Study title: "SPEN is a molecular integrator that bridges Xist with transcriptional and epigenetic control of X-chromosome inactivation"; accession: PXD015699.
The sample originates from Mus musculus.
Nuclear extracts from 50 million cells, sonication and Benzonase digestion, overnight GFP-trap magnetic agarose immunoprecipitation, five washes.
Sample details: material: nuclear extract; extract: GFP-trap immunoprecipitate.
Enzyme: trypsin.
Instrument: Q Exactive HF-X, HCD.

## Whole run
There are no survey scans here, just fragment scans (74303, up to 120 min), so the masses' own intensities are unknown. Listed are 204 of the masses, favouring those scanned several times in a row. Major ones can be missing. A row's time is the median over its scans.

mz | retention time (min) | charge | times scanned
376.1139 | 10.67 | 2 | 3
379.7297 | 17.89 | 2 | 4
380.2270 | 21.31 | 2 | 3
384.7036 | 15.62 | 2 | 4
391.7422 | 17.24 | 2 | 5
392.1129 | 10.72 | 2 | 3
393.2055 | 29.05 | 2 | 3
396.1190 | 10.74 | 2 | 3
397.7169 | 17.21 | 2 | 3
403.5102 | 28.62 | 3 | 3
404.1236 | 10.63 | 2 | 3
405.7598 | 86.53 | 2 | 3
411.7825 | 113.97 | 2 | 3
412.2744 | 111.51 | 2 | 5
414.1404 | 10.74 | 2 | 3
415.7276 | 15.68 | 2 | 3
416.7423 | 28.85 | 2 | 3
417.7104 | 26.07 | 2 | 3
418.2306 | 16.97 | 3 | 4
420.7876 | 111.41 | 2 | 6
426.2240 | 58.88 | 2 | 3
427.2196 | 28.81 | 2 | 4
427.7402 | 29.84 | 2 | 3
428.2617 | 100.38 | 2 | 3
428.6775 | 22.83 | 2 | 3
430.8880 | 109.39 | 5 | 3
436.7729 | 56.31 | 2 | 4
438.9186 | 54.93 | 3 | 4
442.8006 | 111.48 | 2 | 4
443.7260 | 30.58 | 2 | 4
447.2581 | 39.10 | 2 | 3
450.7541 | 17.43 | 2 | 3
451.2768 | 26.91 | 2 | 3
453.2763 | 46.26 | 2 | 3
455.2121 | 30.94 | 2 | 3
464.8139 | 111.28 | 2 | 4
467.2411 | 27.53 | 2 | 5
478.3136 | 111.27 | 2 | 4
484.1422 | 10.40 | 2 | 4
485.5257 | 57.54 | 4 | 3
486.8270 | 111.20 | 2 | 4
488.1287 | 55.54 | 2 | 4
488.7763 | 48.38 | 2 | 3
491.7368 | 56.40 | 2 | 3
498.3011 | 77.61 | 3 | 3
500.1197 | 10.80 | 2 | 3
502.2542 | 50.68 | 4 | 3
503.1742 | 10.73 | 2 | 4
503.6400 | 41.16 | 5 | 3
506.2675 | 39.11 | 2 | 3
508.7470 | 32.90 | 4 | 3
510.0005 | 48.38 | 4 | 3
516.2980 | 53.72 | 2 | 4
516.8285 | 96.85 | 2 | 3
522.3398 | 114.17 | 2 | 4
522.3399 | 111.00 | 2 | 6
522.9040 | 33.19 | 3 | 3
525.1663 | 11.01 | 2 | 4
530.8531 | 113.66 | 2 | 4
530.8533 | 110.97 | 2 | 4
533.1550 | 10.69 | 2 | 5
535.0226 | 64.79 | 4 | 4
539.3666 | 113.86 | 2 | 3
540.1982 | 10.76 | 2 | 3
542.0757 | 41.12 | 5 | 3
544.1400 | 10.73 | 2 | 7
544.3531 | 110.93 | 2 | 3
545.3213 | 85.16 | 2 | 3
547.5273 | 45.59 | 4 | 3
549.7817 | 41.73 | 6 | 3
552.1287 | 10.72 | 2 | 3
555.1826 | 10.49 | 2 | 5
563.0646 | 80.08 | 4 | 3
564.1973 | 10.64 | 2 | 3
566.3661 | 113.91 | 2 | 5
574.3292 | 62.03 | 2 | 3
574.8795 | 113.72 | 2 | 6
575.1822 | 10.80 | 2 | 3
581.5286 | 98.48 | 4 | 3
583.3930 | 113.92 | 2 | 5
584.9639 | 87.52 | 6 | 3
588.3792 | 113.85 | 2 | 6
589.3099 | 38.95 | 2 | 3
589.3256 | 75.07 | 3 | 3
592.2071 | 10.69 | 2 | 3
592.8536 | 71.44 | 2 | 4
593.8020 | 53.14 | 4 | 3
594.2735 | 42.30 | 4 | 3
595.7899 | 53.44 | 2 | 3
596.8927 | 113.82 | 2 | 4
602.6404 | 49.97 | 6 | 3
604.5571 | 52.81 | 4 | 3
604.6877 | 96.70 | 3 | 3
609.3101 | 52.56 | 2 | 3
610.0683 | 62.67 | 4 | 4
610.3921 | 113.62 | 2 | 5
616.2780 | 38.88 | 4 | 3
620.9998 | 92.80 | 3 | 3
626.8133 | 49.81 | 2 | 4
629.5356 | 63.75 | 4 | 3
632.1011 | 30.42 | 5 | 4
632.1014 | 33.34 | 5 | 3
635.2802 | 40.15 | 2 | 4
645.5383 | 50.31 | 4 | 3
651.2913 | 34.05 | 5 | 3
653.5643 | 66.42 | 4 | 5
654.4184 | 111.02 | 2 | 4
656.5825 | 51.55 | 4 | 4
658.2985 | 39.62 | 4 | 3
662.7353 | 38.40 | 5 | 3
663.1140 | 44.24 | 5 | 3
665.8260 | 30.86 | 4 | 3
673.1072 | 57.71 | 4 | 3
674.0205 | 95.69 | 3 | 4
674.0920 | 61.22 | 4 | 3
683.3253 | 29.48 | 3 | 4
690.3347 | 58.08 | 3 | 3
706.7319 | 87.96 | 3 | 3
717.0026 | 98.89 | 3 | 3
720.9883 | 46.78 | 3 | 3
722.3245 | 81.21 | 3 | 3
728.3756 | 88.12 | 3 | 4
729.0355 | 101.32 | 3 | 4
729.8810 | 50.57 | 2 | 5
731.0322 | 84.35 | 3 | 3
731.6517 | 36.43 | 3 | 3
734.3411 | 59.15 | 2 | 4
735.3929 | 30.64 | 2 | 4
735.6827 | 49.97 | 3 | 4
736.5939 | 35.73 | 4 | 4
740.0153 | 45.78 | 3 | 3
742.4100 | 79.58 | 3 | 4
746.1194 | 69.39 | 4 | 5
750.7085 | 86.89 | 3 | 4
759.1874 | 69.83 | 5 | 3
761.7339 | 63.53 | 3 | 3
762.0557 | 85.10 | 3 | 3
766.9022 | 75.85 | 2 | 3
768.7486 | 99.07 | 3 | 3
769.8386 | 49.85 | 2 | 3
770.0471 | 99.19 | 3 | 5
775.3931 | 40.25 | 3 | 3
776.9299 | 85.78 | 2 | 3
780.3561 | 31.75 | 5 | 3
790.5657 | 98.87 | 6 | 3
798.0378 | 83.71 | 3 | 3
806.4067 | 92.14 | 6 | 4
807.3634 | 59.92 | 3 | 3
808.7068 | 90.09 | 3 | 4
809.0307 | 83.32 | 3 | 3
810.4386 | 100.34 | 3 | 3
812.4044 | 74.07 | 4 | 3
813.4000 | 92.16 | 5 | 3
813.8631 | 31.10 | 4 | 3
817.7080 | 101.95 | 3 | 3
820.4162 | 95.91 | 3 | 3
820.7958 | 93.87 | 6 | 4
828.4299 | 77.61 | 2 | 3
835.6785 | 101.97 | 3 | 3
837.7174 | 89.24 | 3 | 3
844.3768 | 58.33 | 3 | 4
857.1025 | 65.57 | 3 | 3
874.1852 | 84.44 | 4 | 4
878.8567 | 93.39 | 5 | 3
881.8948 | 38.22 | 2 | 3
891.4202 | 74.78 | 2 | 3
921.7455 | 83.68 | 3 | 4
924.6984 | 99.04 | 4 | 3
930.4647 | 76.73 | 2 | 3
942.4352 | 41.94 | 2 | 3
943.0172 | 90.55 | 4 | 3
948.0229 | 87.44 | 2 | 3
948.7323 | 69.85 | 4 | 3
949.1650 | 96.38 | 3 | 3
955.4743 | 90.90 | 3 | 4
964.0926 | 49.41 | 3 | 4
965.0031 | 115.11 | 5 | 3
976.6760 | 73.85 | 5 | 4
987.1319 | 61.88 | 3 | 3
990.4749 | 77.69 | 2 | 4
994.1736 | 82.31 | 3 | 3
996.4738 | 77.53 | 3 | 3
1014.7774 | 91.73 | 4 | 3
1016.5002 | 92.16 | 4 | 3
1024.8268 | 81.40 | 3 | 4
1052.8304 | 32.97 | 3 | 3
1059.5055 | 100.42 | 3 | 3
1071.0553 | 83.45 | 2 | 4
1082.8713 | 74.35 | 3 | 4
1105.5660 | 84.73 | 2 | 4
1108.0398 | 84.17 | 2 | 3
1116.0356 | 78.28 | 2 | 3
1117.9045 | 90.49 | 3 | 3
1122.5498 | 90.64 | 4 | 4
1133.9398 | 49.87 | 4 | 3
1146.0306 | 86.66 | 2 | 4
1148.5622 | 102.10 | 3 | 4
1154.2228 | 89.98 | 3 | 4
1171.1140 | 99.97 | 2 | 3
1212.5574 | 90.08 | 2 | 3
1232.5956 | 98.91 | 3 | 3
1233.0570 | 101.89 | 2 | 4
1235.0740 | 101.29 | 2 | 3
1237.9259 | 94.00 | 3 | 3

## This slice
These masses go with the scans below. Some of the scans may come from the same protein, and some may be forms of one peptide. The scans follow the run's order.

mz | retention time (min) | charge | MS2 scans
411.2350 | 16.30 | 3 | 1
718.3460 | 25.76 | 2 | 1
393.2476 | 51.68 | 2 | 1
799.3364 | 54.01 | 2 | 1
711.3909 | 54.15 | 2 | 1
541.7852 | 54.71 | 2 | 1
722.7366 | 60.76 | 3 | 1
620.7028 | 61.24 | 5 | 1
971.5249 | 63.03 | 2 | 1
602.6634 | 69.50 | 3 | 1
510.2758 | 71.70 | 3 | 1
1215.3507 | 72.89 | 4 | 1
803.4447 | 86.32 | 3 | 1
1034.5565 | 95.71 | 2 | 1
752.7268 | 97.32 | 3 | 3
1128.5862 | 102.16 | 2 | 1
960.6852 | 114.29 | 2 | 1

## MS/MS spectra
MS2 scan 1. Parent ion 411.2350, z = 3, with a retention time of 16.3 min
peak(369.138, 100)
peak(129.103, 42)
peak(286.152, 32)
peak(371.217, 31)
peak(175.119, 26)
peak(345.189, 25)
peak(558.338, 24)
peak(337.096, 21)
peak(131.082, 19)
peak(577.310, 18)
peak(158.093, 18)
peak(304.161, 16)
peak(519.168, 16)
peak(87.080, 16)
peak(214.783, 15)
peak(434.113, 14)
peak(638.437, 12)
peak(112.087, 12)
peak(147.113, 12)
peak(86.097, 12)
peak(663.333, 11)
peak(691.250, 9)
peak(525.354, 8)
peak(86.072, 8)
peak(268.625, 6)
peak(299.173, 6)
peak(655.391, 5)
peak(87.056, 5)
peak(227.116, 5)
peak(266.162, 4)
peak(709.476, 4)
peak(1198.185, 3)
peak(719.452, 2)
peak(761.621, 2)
Peptide candidates:
1. REYKPPGTRK	strong, 90%
From: Dual specificity tyrosine-phosphorylation-regulated kinase 1A (Dyrk1a, Q61214)
Ion assignments: y1+ 147.113; y5+ 558.338; y6+ 655.391; b2+ 286.152; b4+ 577.310; y1-H2O+ 129.103; imm(R-NH3) 112.087

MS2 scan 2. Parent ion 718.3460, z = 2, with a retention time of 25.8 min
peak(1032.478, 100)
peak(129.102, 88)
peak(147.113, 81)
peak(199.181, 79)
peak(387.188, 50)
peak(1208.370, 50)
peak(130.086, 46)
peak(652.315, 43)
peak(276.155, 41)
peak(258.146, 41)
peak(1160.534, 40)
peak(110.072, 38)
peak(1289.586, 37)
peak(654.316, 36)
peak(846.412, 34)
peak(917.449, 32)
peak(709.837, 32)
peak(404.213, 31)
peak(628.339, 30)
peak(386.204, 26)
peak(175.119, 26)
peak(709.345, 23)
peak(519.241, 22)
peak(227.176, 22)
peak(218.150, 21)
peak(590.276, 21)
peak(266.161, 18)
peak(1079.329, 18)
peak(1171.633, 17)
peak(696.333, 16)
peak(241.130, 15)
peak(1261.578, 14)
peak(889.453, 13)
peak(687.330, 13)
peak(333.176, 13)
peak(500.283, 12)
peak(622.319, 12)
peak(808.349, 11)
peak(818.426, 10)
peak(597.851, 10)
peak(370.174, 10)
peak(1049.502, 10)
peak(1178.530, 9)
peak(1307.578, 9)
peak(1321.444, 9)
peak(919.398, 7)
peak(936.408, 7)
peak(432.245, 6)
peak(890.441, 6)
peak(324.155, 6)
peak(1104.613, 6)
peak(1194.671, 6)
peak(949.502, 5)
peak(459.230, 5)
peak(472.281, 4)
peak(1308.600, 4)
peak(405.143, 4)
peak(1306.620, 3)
Peptide candidates:
1. TRELQSMADQEK	very strong, 99%
From: Pyrroline-5-carboxylate reductase 2 (Pycr2, Q922Q4)
Ion assignments: y1+ 147.113; y2+ 276.155; y3+ 404.213; y4+ 519.241; y5+ 590.276; y7+ 808.349; y8+ 936.408; y10+ 1178.530; b4+ 500.283; b5+ 628.339; b7+ 846.412; b8+ 917.449; b8++ 459.230; b9+ 1032.478; b10+ 1160.534; b11+ 1289.586; y1-H2O+ 129.102; y1-NH3+ 130.086; y2-H2O+ 258.146; y3-H2O+ 386.204; y3-NH3+ 387.188; b2-NH3+ 241.130; b3-NH3+ 370.174; a8+ 889.453; a11+ 1261.578; p-H2O++ 709.345; p-NH3++ 709.837; internal SMAD 405.143

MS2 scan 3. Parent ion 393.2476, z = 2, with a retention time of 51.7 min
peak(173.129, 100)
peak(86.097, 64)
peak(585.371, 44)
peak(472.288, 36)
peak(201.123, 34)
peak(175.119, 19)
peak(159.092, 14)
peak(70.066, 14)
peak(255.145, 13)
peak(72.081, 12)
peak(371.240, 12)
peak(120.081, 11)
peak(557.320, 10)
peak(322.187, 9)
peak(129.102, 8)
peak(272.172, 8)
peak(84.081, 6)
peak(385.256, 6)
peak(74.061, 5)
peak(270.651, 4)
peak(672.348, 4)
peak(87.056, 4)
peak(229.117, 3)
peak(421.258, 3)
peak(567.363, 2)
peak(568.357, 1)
Peptide candidates:
1. SLLSLPR	very strong, 99%
From: Histone-lysine N-methyltransferase EHMT2 (Ehmt2, Q9Z148)
Ion assignments: y1+ 175.119; y2+ 272.172; y3+ 385.256; y4+ 472.288; y5+ 585.371; b2+ 201.123; y2-NH3+ 255.145; y5-H2O+ 567.363; a2+ 173.129; imm(P) 70.066; imm(L/I) 86.097

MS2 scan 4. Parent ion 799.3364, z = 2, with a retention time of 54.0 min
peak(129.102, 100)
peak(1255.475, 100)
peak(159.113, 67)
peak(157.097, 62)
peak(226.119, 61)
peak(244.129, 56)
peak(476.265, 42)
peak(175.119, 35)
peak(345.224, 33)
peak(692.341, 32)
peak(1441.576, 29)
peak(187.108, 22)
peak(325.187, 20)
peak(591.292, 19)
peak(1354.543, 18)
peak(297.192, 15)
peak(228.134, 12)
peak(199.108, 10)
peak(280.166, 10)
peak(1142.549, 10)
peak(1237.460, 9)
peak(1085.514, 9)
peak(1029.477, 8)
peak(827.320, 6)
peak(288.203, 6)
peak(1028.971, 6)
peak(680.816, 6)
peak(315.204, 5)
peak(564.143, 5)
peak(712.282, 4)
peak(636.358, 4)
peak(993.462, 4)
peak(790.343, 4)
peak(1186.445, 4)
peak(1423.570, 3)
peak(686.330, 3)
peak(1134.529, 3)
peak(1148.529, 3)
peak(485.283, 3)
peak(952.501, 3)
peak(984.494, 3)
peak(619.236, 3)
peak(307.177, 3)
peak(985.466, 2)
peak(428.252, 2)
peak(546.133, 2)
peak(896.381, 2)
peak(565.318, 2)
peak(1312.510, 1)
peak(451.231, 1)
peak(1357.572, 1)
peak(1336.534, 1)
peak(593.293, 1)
Peptide candidates:
1. GVSVCETECTD[Dehydrated]M[Oxidation]GLR	very weak, 10%
2. GVSVCE[Dehydrated]TECTDM[Oxidation]GLR	very weak, 10%
3. GVSVCETE[Dehydrated]CTDM[Oxidation]GLR	very weak, 10%
4. GVSVCETECT[Dehydrated]DM[Oxidation]GLR	very weak, 5%
Positional isomers that this scan does not fully resolve.
From: Mitochondrial amidoxime reducing component 2 (Mtarc2, Q922Q1), if the peptide is right
Ion assignments (top candidate): y1+ 175.119; y2+ 288.203; y3+ 345.224; y11+ 1255.475; y12+ 1354.543; y13+ 1441.576; b2+ 157.097; b3+ 244.129; y11-H2O+ 1237.460; y11-H2O++ 619.236; y12-H2O+ 1336.534; y13-H2O++ 712.282; b3-H2O+ 226.119; b4-H2O+ 325.187; a2+ 129.102; internal VS-CO 159.113; internal VS 187.108

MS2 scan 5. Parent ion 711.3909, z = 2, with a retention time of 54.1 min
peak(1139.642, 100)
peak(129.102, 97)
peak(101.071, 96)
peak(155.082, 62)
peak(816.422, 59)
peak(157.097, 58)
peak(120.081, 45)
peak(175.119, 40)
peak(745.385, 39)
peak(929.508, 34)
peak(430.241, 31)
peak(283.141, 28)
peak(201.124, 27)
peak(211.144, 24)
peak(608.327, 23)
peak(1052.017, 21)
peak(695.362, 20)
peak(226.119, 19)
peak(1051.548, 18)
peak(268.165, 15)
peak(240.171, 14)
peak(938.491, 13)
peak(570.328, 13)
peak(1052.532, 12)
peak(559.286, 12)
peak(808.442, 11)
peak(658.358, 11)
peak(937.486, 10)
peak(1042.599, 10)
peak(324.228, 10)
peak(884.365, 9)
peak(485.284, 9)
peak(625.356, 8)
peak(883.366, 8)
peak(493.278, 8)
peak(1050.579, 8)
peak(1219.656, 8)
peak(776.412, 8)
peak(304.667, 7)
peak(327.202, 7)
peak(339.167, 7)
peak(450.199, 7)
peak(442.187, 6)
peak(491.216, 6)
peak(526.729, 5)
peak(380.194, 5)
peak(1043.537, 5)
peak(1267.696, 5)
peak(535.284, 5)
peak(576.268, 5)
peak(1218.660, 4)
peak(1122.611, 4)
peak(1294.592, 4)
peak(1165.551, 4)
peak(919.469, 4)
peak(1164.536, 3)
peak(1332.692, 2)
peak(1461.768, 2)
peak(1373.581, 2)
Peptide candidates:
1. GPQPLLASVEPSAR	very strong, 99%
From: Zinc finger and BTB domain-containing protein 3 (Zbtb3, Q91X45)
Ion assignments: y1+ 175.119; y4+ 430.241; y5+ 559.286; y6+ 658.358; y7+ 745.385; y8+ 816.422; y9+ 929.508; y10+ 1042.599; y11+ 1139.642; y11++ 570.328; y12+ 1267.696; b2+ 155.082; b3+ 283.141; b4+ 380.194; b5+ 493.278; y11-NH3+ 1122.611; y12-H2O++ 625.356; internal PL 211.144; internal PQ 226.119; internal PLL 324.228; imm(Q) 101.071

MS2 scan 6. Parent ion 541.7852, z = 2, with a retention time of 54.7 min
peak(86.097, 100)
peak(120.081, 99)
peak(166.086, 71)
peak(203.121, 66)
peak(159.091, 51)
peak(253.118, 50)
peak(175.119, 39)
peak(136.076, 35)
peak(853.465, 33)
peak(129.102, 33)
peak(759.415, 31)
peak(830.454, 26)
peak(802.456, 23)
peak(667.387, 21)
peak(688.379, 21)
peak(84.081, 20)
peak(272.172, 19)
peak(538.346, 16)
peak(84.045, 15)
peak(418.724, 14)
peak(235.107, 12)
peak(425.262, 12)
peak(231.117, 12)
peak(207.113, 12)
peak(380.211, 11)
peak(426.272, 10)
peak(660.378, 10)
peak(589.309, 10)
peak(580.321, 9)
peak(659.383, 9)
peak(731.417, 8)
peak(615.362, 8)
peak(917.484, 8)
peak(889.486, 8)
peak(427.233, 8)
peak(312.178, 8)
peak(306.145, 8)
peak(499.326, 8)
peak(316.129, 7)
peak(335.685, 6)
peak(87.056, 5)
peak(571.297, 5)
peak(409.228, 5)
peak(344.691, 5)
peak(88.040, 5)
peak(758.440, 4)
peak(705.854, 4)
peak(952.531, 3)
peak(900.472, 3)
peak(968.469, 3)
Peptide candidates: none found

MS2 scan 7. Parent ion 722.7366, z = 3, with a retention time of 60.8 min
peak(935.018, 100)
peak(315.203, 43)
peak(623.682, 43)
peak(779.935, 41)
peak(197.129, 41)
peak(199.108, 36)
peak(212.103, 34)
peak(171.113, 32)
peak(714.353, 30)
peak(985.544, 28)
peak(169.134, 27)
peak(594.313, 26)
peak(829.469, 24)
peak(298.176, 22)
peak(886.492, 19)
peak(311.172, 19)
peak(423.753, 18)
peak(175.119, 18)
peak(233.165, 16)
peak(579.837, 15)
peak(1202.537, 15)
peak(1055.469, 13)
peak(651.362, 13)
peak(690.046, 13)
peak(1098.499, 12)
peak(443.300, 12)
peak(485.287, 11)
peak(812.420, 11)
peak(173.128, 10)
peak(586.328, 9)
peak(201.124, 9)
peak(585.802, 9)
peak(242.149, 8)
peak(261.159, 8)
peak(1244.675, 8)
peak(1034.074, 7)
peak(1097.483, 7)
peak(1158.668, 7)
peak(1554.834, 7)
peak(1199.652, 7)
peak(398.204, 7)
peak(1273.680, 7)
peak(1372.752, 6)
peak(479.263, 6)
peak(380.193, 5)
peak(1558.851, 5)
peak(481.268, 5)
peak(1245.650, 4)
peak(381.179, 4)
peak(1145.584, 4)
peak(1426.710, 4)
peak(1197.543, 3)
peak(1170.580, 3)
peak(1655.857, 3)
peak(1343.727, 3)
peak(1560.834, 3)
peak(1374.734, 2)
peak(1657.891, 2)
Peptide candidates:
1. VPTPNVSVVDLTCRLEKPAK	very strong, 99%
From: Glyceraldehyde-3-phosphate dehydrogenase (Gapdh, P16858)
Ion assignments: y3+ 315.203; y4+ 443.300; y10+ 1158.668; y10++ 579.837; y12+ 1372.752; y14+ 1558.851; y14++ 779.935; y15++ 829.469; y16++ 886.492; y17++ 935.018; y17+++ 623.682; y18++ 985.544; y19++ 1034.074; b2+ 197.129; b3+ 298.176; y2-NH3+ 201.124; a2+ 169.134; internal PT-CO 171.113; internal PT 199.108; internal PN 212.103; internal PNV 311.172; internal PNVS 398.204

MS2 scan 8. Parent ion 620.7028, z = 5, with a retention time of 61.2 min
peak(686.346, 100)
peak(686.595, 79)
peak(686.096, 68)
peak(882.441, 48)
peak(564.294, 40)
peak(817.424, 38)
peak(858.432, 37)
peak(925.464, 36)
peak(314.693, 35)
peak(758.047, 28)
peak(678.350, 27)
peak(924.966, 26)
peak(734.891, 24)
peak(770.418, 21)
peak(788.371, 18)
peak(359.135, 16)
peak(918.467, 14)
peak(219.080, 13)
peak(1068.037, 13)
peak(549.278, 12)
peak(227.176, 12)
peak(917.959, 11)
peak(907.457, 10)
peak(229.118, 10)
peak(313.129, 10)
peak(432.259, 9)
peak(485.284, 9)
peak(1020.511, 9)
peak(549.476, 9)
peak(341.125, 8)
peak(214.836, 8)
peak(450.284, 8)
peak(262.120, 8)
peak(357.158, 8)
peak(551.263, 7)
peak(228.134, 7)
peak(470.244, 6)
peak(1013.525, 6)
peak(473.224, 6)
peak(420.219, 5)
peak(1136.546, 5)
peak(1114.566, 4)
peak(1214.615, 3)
Peptide candidates: no peptide assigned

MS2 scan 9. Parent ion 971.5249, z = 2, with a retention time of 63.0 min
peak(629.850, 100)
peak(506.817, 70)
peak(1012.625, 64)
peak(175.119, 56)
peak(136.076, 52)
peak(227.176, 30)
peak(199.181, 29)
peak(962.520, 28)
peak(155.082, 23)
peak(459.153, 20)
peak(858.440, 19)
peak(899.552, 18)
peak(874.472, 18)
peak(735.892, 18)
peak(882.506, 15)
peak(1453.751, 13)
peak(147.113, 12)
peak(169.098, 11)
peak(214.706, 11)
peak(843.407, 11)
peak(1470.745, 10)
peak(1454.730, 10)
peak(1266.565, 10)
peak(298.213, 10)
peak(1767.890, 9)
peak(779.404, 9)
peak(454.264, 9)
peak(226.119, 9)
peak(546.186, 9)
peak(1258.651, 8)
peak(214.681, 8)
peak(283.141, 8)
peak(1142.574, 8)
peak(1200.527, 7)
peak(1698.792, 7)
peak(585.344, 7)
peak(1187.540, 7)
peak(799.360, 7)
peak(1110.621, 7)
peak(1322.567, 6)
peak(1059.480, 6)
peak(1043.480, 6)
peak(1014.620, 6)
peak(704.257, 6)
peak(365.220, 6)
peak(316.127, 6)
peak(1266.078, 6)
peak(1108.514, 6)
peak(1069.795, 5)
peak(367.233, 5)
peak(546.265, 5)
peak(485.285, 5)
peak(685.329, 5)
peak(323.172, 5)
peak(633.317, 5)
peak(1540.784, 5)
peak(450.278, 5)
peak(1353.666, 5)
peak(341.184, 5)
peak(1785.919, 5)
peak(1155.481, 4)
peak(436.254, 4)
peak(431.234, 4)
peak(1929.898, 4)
Peptide candidates:
1. IIASSPDMDLPTVSALRR	strong, 90%
From: Pyrroline-5-carboxylate reductase 2 (Pycr2, Q922Q4)
Ion assignments: y1+ 175.119; y8+ 899.552; y9+ 1012.625; y9++ 506.817; y11++ 629.850; y13++ 735.892; y14++ 779.404; y16++ 858.440; b2+ 227.176; b3+ 298.213; y5-NH3+ 585.344; y8-NH3+ 882.506; y10-NH3+ 1110.621; y13-NH3+ 1453.751; y14-NH3+ 1540.784; b4-H2O+ 367.233; b5-H2O+ 454.264; a2+ 199.181; p-H2O++ 962.520; internal PDMD 459.153

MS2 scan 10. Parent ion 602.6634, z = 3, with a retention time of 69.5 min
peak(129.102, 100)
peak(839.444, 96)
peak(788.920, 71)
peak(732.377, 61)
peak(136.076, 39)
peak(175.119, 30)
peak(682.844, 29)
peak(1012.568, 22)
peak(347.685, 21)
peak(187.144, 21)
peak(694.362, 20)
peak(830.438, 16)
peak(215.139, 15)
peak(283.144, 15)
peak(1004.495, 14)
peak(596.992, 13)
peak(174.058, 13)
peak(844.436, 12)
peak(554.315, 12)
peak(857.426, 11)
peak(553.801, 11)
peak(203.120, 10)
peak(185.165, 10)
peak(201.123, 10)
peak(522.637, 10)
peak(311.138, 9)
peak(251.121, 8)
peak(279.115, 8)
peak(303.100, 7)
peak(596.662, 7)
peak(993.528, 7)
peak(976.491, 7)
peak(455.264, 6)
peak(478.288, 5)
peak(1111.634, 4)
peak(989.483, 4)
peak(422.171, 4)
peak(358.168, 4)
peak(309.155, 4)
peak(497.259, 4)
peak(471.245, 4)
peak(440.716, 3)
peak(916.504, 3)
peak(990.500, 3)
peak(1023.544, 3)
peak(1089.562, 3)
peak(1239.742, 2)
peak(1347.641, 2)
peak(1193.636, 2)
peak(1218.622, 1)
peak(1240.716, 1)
Peptide candidates:
1. KTIVEELLADSEFRR	very strong, 99%
From: Deoxynucleotidyltransferase terminal-interacting protein 2 (Dnttip2, Q8R2M2)
Ion assignments: y1+ 175.119; y3+ 478.288; y5+ 694.362; y5++ 347.685; y7++ 440.716; y8++ 497.259; y9++ 553.801; y11++ 682.844; y12++ 732.377; y13++ 788.920; y14++ 839.444; y8-NH3+ 976.491; y9-NH3+ 1089.562; y10-NH3+ 1218.622; y14-H2O++ 830.438; b5-NH3+ 554.315; b8-NH3++ 455.264; p-H2O+++ 596.662; p-NH3+++ 596.992; internal TI-CO 187.144; internal TI 215.139; internal IVEE 471.245

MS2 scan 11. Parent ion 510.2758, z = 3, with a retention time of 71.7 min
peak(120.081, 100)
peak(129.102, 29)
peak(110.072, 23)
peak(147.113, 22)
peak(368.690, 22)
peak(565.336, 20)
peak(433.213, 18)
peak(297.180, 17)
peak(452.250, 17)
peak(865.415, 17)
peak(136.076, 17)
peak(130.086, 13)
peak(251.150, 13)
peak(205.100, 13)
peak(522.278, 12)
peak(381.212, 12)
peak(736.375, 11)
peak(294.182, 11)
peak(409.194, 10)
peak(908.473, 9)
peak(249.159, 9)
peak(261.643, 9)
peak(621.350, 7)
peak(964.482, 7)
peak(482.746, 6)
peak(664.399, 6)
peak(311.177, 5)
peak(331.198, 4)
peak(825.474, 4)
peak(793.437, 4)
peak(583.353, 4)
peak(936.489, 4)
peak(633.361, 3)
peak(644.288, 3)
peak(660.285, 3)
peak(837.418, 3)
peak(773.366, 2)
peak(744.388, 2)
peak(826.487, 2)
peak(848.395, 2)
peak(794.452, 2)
Peptide candidates:
1. HRDLVDEVLASFK	very strong, 99%
From: Ubiquitin carboxyl-terminal hydrolase 53 (Usp53, P15975)
Ion assignments: y1+ 147.113; y2+ 294.182; y3+ 381.212; y4+ 452.250; y5+ 565.336; y6+ 664.399; y7+ 793.437; y8+ 908.473; b3+ 409.194; b3++ 205.100; b4+ 522.278; b4++ 261.643; b5+ 621.350; b5++ 311.177; b6+ 736.375; b6++ 368.690; b7+ 865.415; b7++ 433.213; b8+ 964.482; b8++ 482.746; y1-H2O+ 129.102; y1-NH3+ 130.086; b7-NH3+ 848.395; a7+ 837.418; a8+ 936.489; imm(H) 110.072; imm(F) 120.081

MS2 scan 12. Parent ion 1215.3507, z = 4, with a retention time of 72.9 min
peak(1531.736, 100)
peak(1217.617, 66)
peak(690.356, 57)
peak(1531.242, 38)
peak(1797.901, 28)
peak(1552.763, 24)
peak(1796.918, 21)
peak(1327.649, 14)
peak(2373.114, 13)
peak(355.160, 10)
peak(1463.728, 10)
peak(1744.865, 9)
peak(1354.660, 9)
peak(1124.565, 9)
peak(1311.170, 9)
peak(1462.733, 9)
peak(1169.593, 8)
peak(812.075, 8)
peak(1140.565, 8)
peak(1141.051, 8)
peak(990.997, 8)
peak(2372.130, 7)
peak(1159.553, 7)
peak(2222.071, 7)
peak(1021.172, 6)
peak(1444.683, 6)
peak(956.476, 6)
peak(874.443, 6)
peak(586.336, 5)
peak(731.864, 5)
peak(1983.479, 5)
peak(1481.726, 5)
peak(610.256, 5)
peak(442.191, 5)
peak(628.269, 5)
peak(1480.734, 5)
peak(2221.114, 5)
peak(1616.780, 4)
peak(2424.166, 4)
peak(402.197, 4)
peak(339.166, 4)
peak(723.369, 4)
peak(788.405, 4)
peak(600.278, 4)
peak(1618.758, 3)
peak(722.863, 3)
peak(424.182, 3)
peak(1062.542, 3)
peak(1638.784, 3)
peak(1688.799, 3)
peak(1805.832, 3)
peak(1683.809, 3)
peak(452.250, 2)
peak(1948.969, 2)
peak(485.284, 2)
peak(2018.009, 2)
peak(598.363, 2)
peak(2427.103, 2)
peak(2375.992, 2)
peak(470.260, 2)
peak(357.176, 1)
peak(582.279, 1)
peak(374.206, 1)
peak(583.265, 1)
Peptide candidates: no reliable match

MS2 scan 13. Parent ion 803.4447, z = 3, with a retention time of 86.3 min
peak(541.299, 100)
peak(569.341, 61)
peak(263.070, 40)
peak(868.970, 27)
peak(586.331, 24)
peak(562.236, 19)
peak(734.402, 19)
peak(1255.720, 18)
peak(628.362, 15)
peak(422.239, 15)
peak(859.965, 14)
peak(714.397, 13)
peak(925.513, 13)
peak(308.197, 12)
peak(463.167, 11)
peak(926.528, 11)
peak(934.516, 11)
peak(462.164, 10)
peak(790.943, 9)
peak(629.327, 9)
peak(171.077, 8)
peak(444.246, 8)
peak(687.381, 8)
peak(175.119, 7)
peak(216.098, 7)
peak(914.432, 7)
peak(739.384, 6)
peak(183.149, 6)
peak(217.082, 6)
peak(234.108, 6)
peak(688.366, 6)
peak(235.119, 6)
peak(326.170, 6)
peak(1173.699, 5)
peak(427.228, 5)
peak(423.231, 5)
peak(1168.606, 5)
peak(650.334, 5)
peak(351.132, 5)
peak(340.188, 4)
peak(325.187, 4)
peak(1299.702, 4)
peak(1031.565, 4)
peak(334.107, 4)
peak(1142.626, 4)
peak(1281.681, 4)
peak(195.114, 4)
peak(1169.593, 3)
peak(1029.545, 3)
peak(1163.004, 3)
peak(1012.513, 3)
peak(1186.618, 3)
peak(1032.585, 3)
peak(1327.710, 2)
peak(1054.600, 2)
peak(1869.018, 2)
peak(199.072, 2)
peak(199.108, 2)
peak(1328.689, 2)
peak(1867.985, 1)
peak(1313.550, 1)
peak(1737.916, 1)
Peptide candidates:
1. LARLDPHPELLPDLSSLPPINT	strong, 90%
From: Histone-lysine N-methyltransferase EHMT2 (Ehmt2, Q9Z148)
Ion assignments: y2+ 234.108; y4+ 444.246; y5+ 541.299; b5+ 569.341; b9+ 1029.545; b10+ 1142.626; b11+ 1255.720; b11++ 628.362; b13++ 734.402; b14++ 790.943; b17++ 934.516; b19++ 1031.565; y2-H2O+ 216.098; y2-NH3+ 217.082; b6-NH3++ 325.187; b9-NH3+ 1012.513; b16-NH3+ 1737.916; b16-H2O++ 868.970; b17-H2O++ 925.513; internal PP 195.114; internal PH 235.119; internal LPP 308.197; internal LDP 326.170; internal PEL 340.188; internal PPIN 422.239; internal PHPELL 687.381

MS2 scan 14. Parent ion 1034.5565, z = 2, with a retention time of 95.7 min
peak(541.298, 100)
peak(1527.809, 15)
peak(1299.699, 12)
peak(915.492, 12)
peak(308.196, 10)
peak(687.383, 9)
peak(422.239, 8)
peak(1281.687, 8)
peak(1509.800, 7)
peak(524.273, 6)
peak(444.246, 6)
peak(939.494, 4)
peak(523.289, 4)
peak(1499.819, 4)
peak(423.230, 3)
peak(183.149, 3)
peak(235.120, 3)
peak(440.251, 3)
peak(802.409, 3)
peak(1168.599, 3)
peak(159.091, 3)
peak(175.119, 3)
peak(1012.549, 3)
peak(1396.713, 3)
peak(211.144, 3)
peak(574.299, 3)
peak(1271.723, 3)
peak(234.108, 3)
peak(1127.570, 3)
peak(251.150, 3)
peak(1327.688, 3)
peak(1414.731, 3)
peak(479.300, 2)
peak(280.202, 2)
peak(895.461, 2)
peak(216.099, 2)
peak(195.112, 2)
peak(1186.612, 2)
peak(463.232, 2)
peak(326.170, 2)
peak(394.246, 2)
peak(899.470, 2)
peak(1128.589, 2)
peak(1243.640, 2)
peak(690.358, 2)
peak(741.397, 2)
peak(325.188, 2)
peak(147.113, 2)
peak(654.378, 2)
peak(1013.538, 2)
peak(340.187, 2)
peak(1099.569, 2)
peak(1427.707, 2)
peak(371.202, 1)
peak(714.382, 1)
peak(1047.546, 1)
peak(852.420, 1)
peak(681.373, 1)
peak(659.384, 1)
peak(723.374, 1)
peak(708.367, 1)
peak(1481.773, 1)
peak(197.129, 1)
Compared with scan 13, the neutral mass is about 340.21 Da lighter. Recurring here: scan 13's y2+, y4+ and y5+. Shifted by that mass: scan 13's b10+ to 802.409 (b7+ here), b11+ to 915.492 (b8+ here).
Peptide candidates:
1. LDPHPELLPDLSSLPPINT	very strong, 99%
From: Histone-lysine N-methyltransferase EHMT2 (Ehmt2, Q9Z148)
Ion assignments: y2+ 234.108; y4+ 444.246; y5+ 541.298; y6+ 654.378; b3+ 326.170; b4+ 463.232; b7+ 802.409; b8+ 915.492; b9+ 1012.549; b10+ 1127.570; b12+ 1327.688; b13+ 1414.731; b14+ 1527.809; y2-H2O+ 216.099; y5-H2O+ 523.289; y5-NH3+ 524.273; b13-H2O+ 1396.713; b14-H2O+ 1509.800; a12+ 1299.699; a14+ 1499.819; internal LP-CO 183.149; internal PP 195.112; internal LP 211.144; internal PH 235.120; internal LPP 308.196; internal PIN 325.188; internal PEL 340.187; internal PPIN 422.239; internal PHPEL 574.299; internal PHPELL 687.383

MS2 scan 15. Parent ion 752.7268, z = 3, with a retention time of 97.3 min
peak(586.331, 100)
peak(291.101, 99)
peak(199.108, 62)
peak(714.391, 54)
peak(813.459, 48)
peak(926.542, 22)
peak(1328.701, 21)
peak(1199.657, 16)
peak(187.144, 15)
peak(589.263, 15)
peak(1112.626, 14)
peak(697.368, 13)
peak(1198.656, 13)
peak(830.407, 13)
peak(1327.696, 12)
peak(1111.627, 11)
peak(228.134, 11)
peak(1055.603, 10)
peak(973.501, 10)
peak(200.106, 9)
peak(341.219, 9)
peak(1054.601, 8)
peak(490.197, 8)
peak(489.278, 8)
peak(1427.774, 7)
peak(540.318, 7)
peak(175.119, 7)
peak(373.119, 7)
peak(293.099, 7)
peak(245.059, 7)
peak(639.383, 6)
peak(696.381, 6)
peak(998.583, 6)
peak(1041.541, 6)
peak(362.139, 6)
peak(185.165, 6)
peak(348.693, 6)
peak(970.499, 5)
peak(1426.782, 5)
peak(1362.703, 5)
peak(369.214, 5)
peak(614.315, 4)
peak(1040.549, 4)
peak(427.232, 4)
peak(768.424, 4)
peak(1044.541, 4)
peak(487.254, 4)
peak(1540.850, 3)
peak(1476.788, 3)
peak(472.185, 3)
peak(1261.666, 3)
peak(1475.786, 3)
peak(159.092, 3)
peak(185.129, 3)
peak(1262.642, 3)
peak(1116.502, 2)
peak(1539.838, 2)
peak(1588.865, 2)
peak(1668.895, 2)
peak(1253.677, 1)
Peptide candidates:
1. SPWIETDIGYPALINKEGPR	weak, 55%
From: Sulfotransferase (Sult2a5, K7N6K9), if the peptide is right
Ion assignments: y1+ 175.119; y5+ 586.331; y7+ 813.459; y8+ 926.542; b19++ 1041.541; internal LIN 341.219; imm(W) 159.092

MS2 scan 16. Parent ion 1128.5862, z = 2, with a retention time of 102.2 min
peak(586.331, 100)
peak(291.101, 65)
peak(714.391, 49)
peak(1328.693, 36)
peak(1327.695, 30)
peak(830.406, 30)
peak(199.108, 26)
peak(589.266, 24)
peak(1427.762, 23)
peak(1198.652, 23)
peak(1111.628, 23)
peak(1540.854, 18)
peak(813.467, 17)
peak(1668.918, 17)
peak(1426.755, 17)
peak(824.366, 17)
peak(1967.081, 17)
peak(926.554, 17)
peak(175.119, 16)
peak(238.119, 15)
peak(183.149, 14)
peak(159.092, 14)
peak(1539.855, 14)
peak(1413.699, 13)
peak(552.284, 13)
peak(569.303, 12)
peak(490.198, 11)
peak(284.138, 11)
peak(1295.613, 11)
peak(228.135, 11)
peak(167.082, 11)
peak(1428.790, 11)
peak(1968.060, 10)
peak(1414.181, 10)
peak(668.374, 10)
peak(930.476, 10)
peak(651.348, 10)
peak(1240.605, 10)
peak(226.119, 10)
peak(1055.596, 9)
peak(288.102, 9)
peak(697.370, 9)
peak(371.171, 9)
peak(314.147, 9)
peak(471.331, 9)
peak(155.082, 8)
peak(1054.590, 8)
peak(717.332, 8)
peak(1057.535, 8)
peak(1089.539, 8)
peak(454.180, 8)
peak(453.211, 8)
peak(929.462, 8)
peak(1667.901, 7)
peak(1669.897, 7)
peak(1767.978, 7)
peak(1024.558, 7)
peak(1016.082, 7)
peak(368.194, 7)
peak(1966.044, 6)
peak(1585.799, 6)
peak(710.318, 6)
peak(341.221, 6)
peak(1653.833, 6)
Peptide candidates:
1. SPWIETDIGYPALINKEGPR	strong, 90%
From: Sulfotransferase (Sult2a5, K7N6K9)
Ion assignments: y1+ 175.119; y5+ 586.331; y7+ 813.467; y8+ 926.554; y13++ 714.391; b3+ 371.171; y5-NH3+ 569.303; b2-H2O+ 167.082; b15-NH3+ 1653.833; internal LIN 341.221; imm(W) 159.092

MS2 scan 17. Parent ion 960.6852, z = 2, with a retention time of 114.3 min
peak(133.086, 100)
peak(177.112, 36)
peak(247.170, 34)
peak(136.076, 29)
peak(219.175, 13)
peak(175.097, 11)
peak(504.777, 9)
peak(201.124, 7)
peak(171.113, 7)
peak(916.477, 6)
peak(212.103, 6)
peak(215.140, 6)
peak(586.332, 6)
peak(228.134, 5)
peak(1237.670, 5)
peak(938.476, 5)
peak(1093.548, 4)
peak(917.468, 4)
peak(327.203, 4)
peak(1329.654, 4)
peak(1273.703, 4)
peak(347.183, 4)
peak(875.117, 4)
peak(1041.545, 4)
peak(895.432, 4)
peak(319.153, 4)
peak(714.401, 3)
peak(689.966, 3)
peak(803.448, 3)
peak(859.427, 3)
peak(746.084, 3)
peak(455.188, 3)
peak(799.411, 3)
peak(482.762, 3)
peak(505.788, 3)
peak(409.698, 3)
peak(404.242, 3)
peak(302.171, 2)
Peptide candidates: no reliable match

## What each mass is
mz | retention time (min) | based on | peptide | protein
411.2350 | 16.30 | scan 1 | REYKPPGTRK | Dyrk1a
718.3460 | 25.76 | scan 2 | TRELQSMADQEK | Pycr2
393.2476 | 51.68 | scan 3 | SLLSLPR | Ehmt2
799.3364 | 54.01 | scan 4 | GVSVCETECTD[Dehydrated]M[Oxidation]GLR (only a guess) | Mtarc2, if the peptide is right
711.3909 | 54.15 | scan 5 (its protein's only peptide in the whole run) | GPQPLLASVEPSAR | Zbtb3 (rests on one peptide)
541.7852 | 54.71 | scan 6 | unassigned | -
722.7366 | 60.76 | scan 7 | VPTPNVSVVDLTCRLEKPAK | Gapdh
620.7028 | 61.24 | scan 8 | unassigned | -
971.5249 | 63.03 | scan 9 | IIASSPDMDLPTVSALRR | Pycr2
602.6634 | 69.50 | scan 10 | KTIVEELLADSEFRR | Dnttip2
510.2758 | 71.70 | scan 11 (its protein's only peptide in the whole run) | HRDLVDEVLASFK | Usp53 (rests on one peptide)
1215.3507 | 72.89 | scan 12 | unassigned | -
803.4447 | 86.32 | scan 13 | LARLDPHPELLPDLSSLPPINT | Ehmt2
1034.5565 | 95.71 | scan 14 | LDPHPELLPDLSSLPPINT | Ehmt2
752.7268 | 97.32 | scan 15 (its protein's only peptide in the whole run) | SPWIETDIGYPALINKEGPR (uncertain) | Sult2a5, if the peptide is right (rests on one peptide)
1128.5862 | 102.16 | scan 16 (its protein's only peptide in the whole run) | SPWIETDIGYPALINKEGPR | Sult2a5 (rests on one peptide)
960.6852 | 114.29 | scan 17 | unassigned | -

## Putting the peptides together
- Scans 2 and 9: 2 peptides of Pyrroline-5-carboxylate reductase 2 (Pycr2, Q922Q4). These scans cover residues 30-47 and 265-276 of its 320 residues.
- Scans 3, 13 and 14: 3 peptides of Histone-lysine N-methyltransferase EHMT2 (Ehmt2, Q9Z148). These scans cover residues 41-47 and 1242-1263 of its 1263 residues.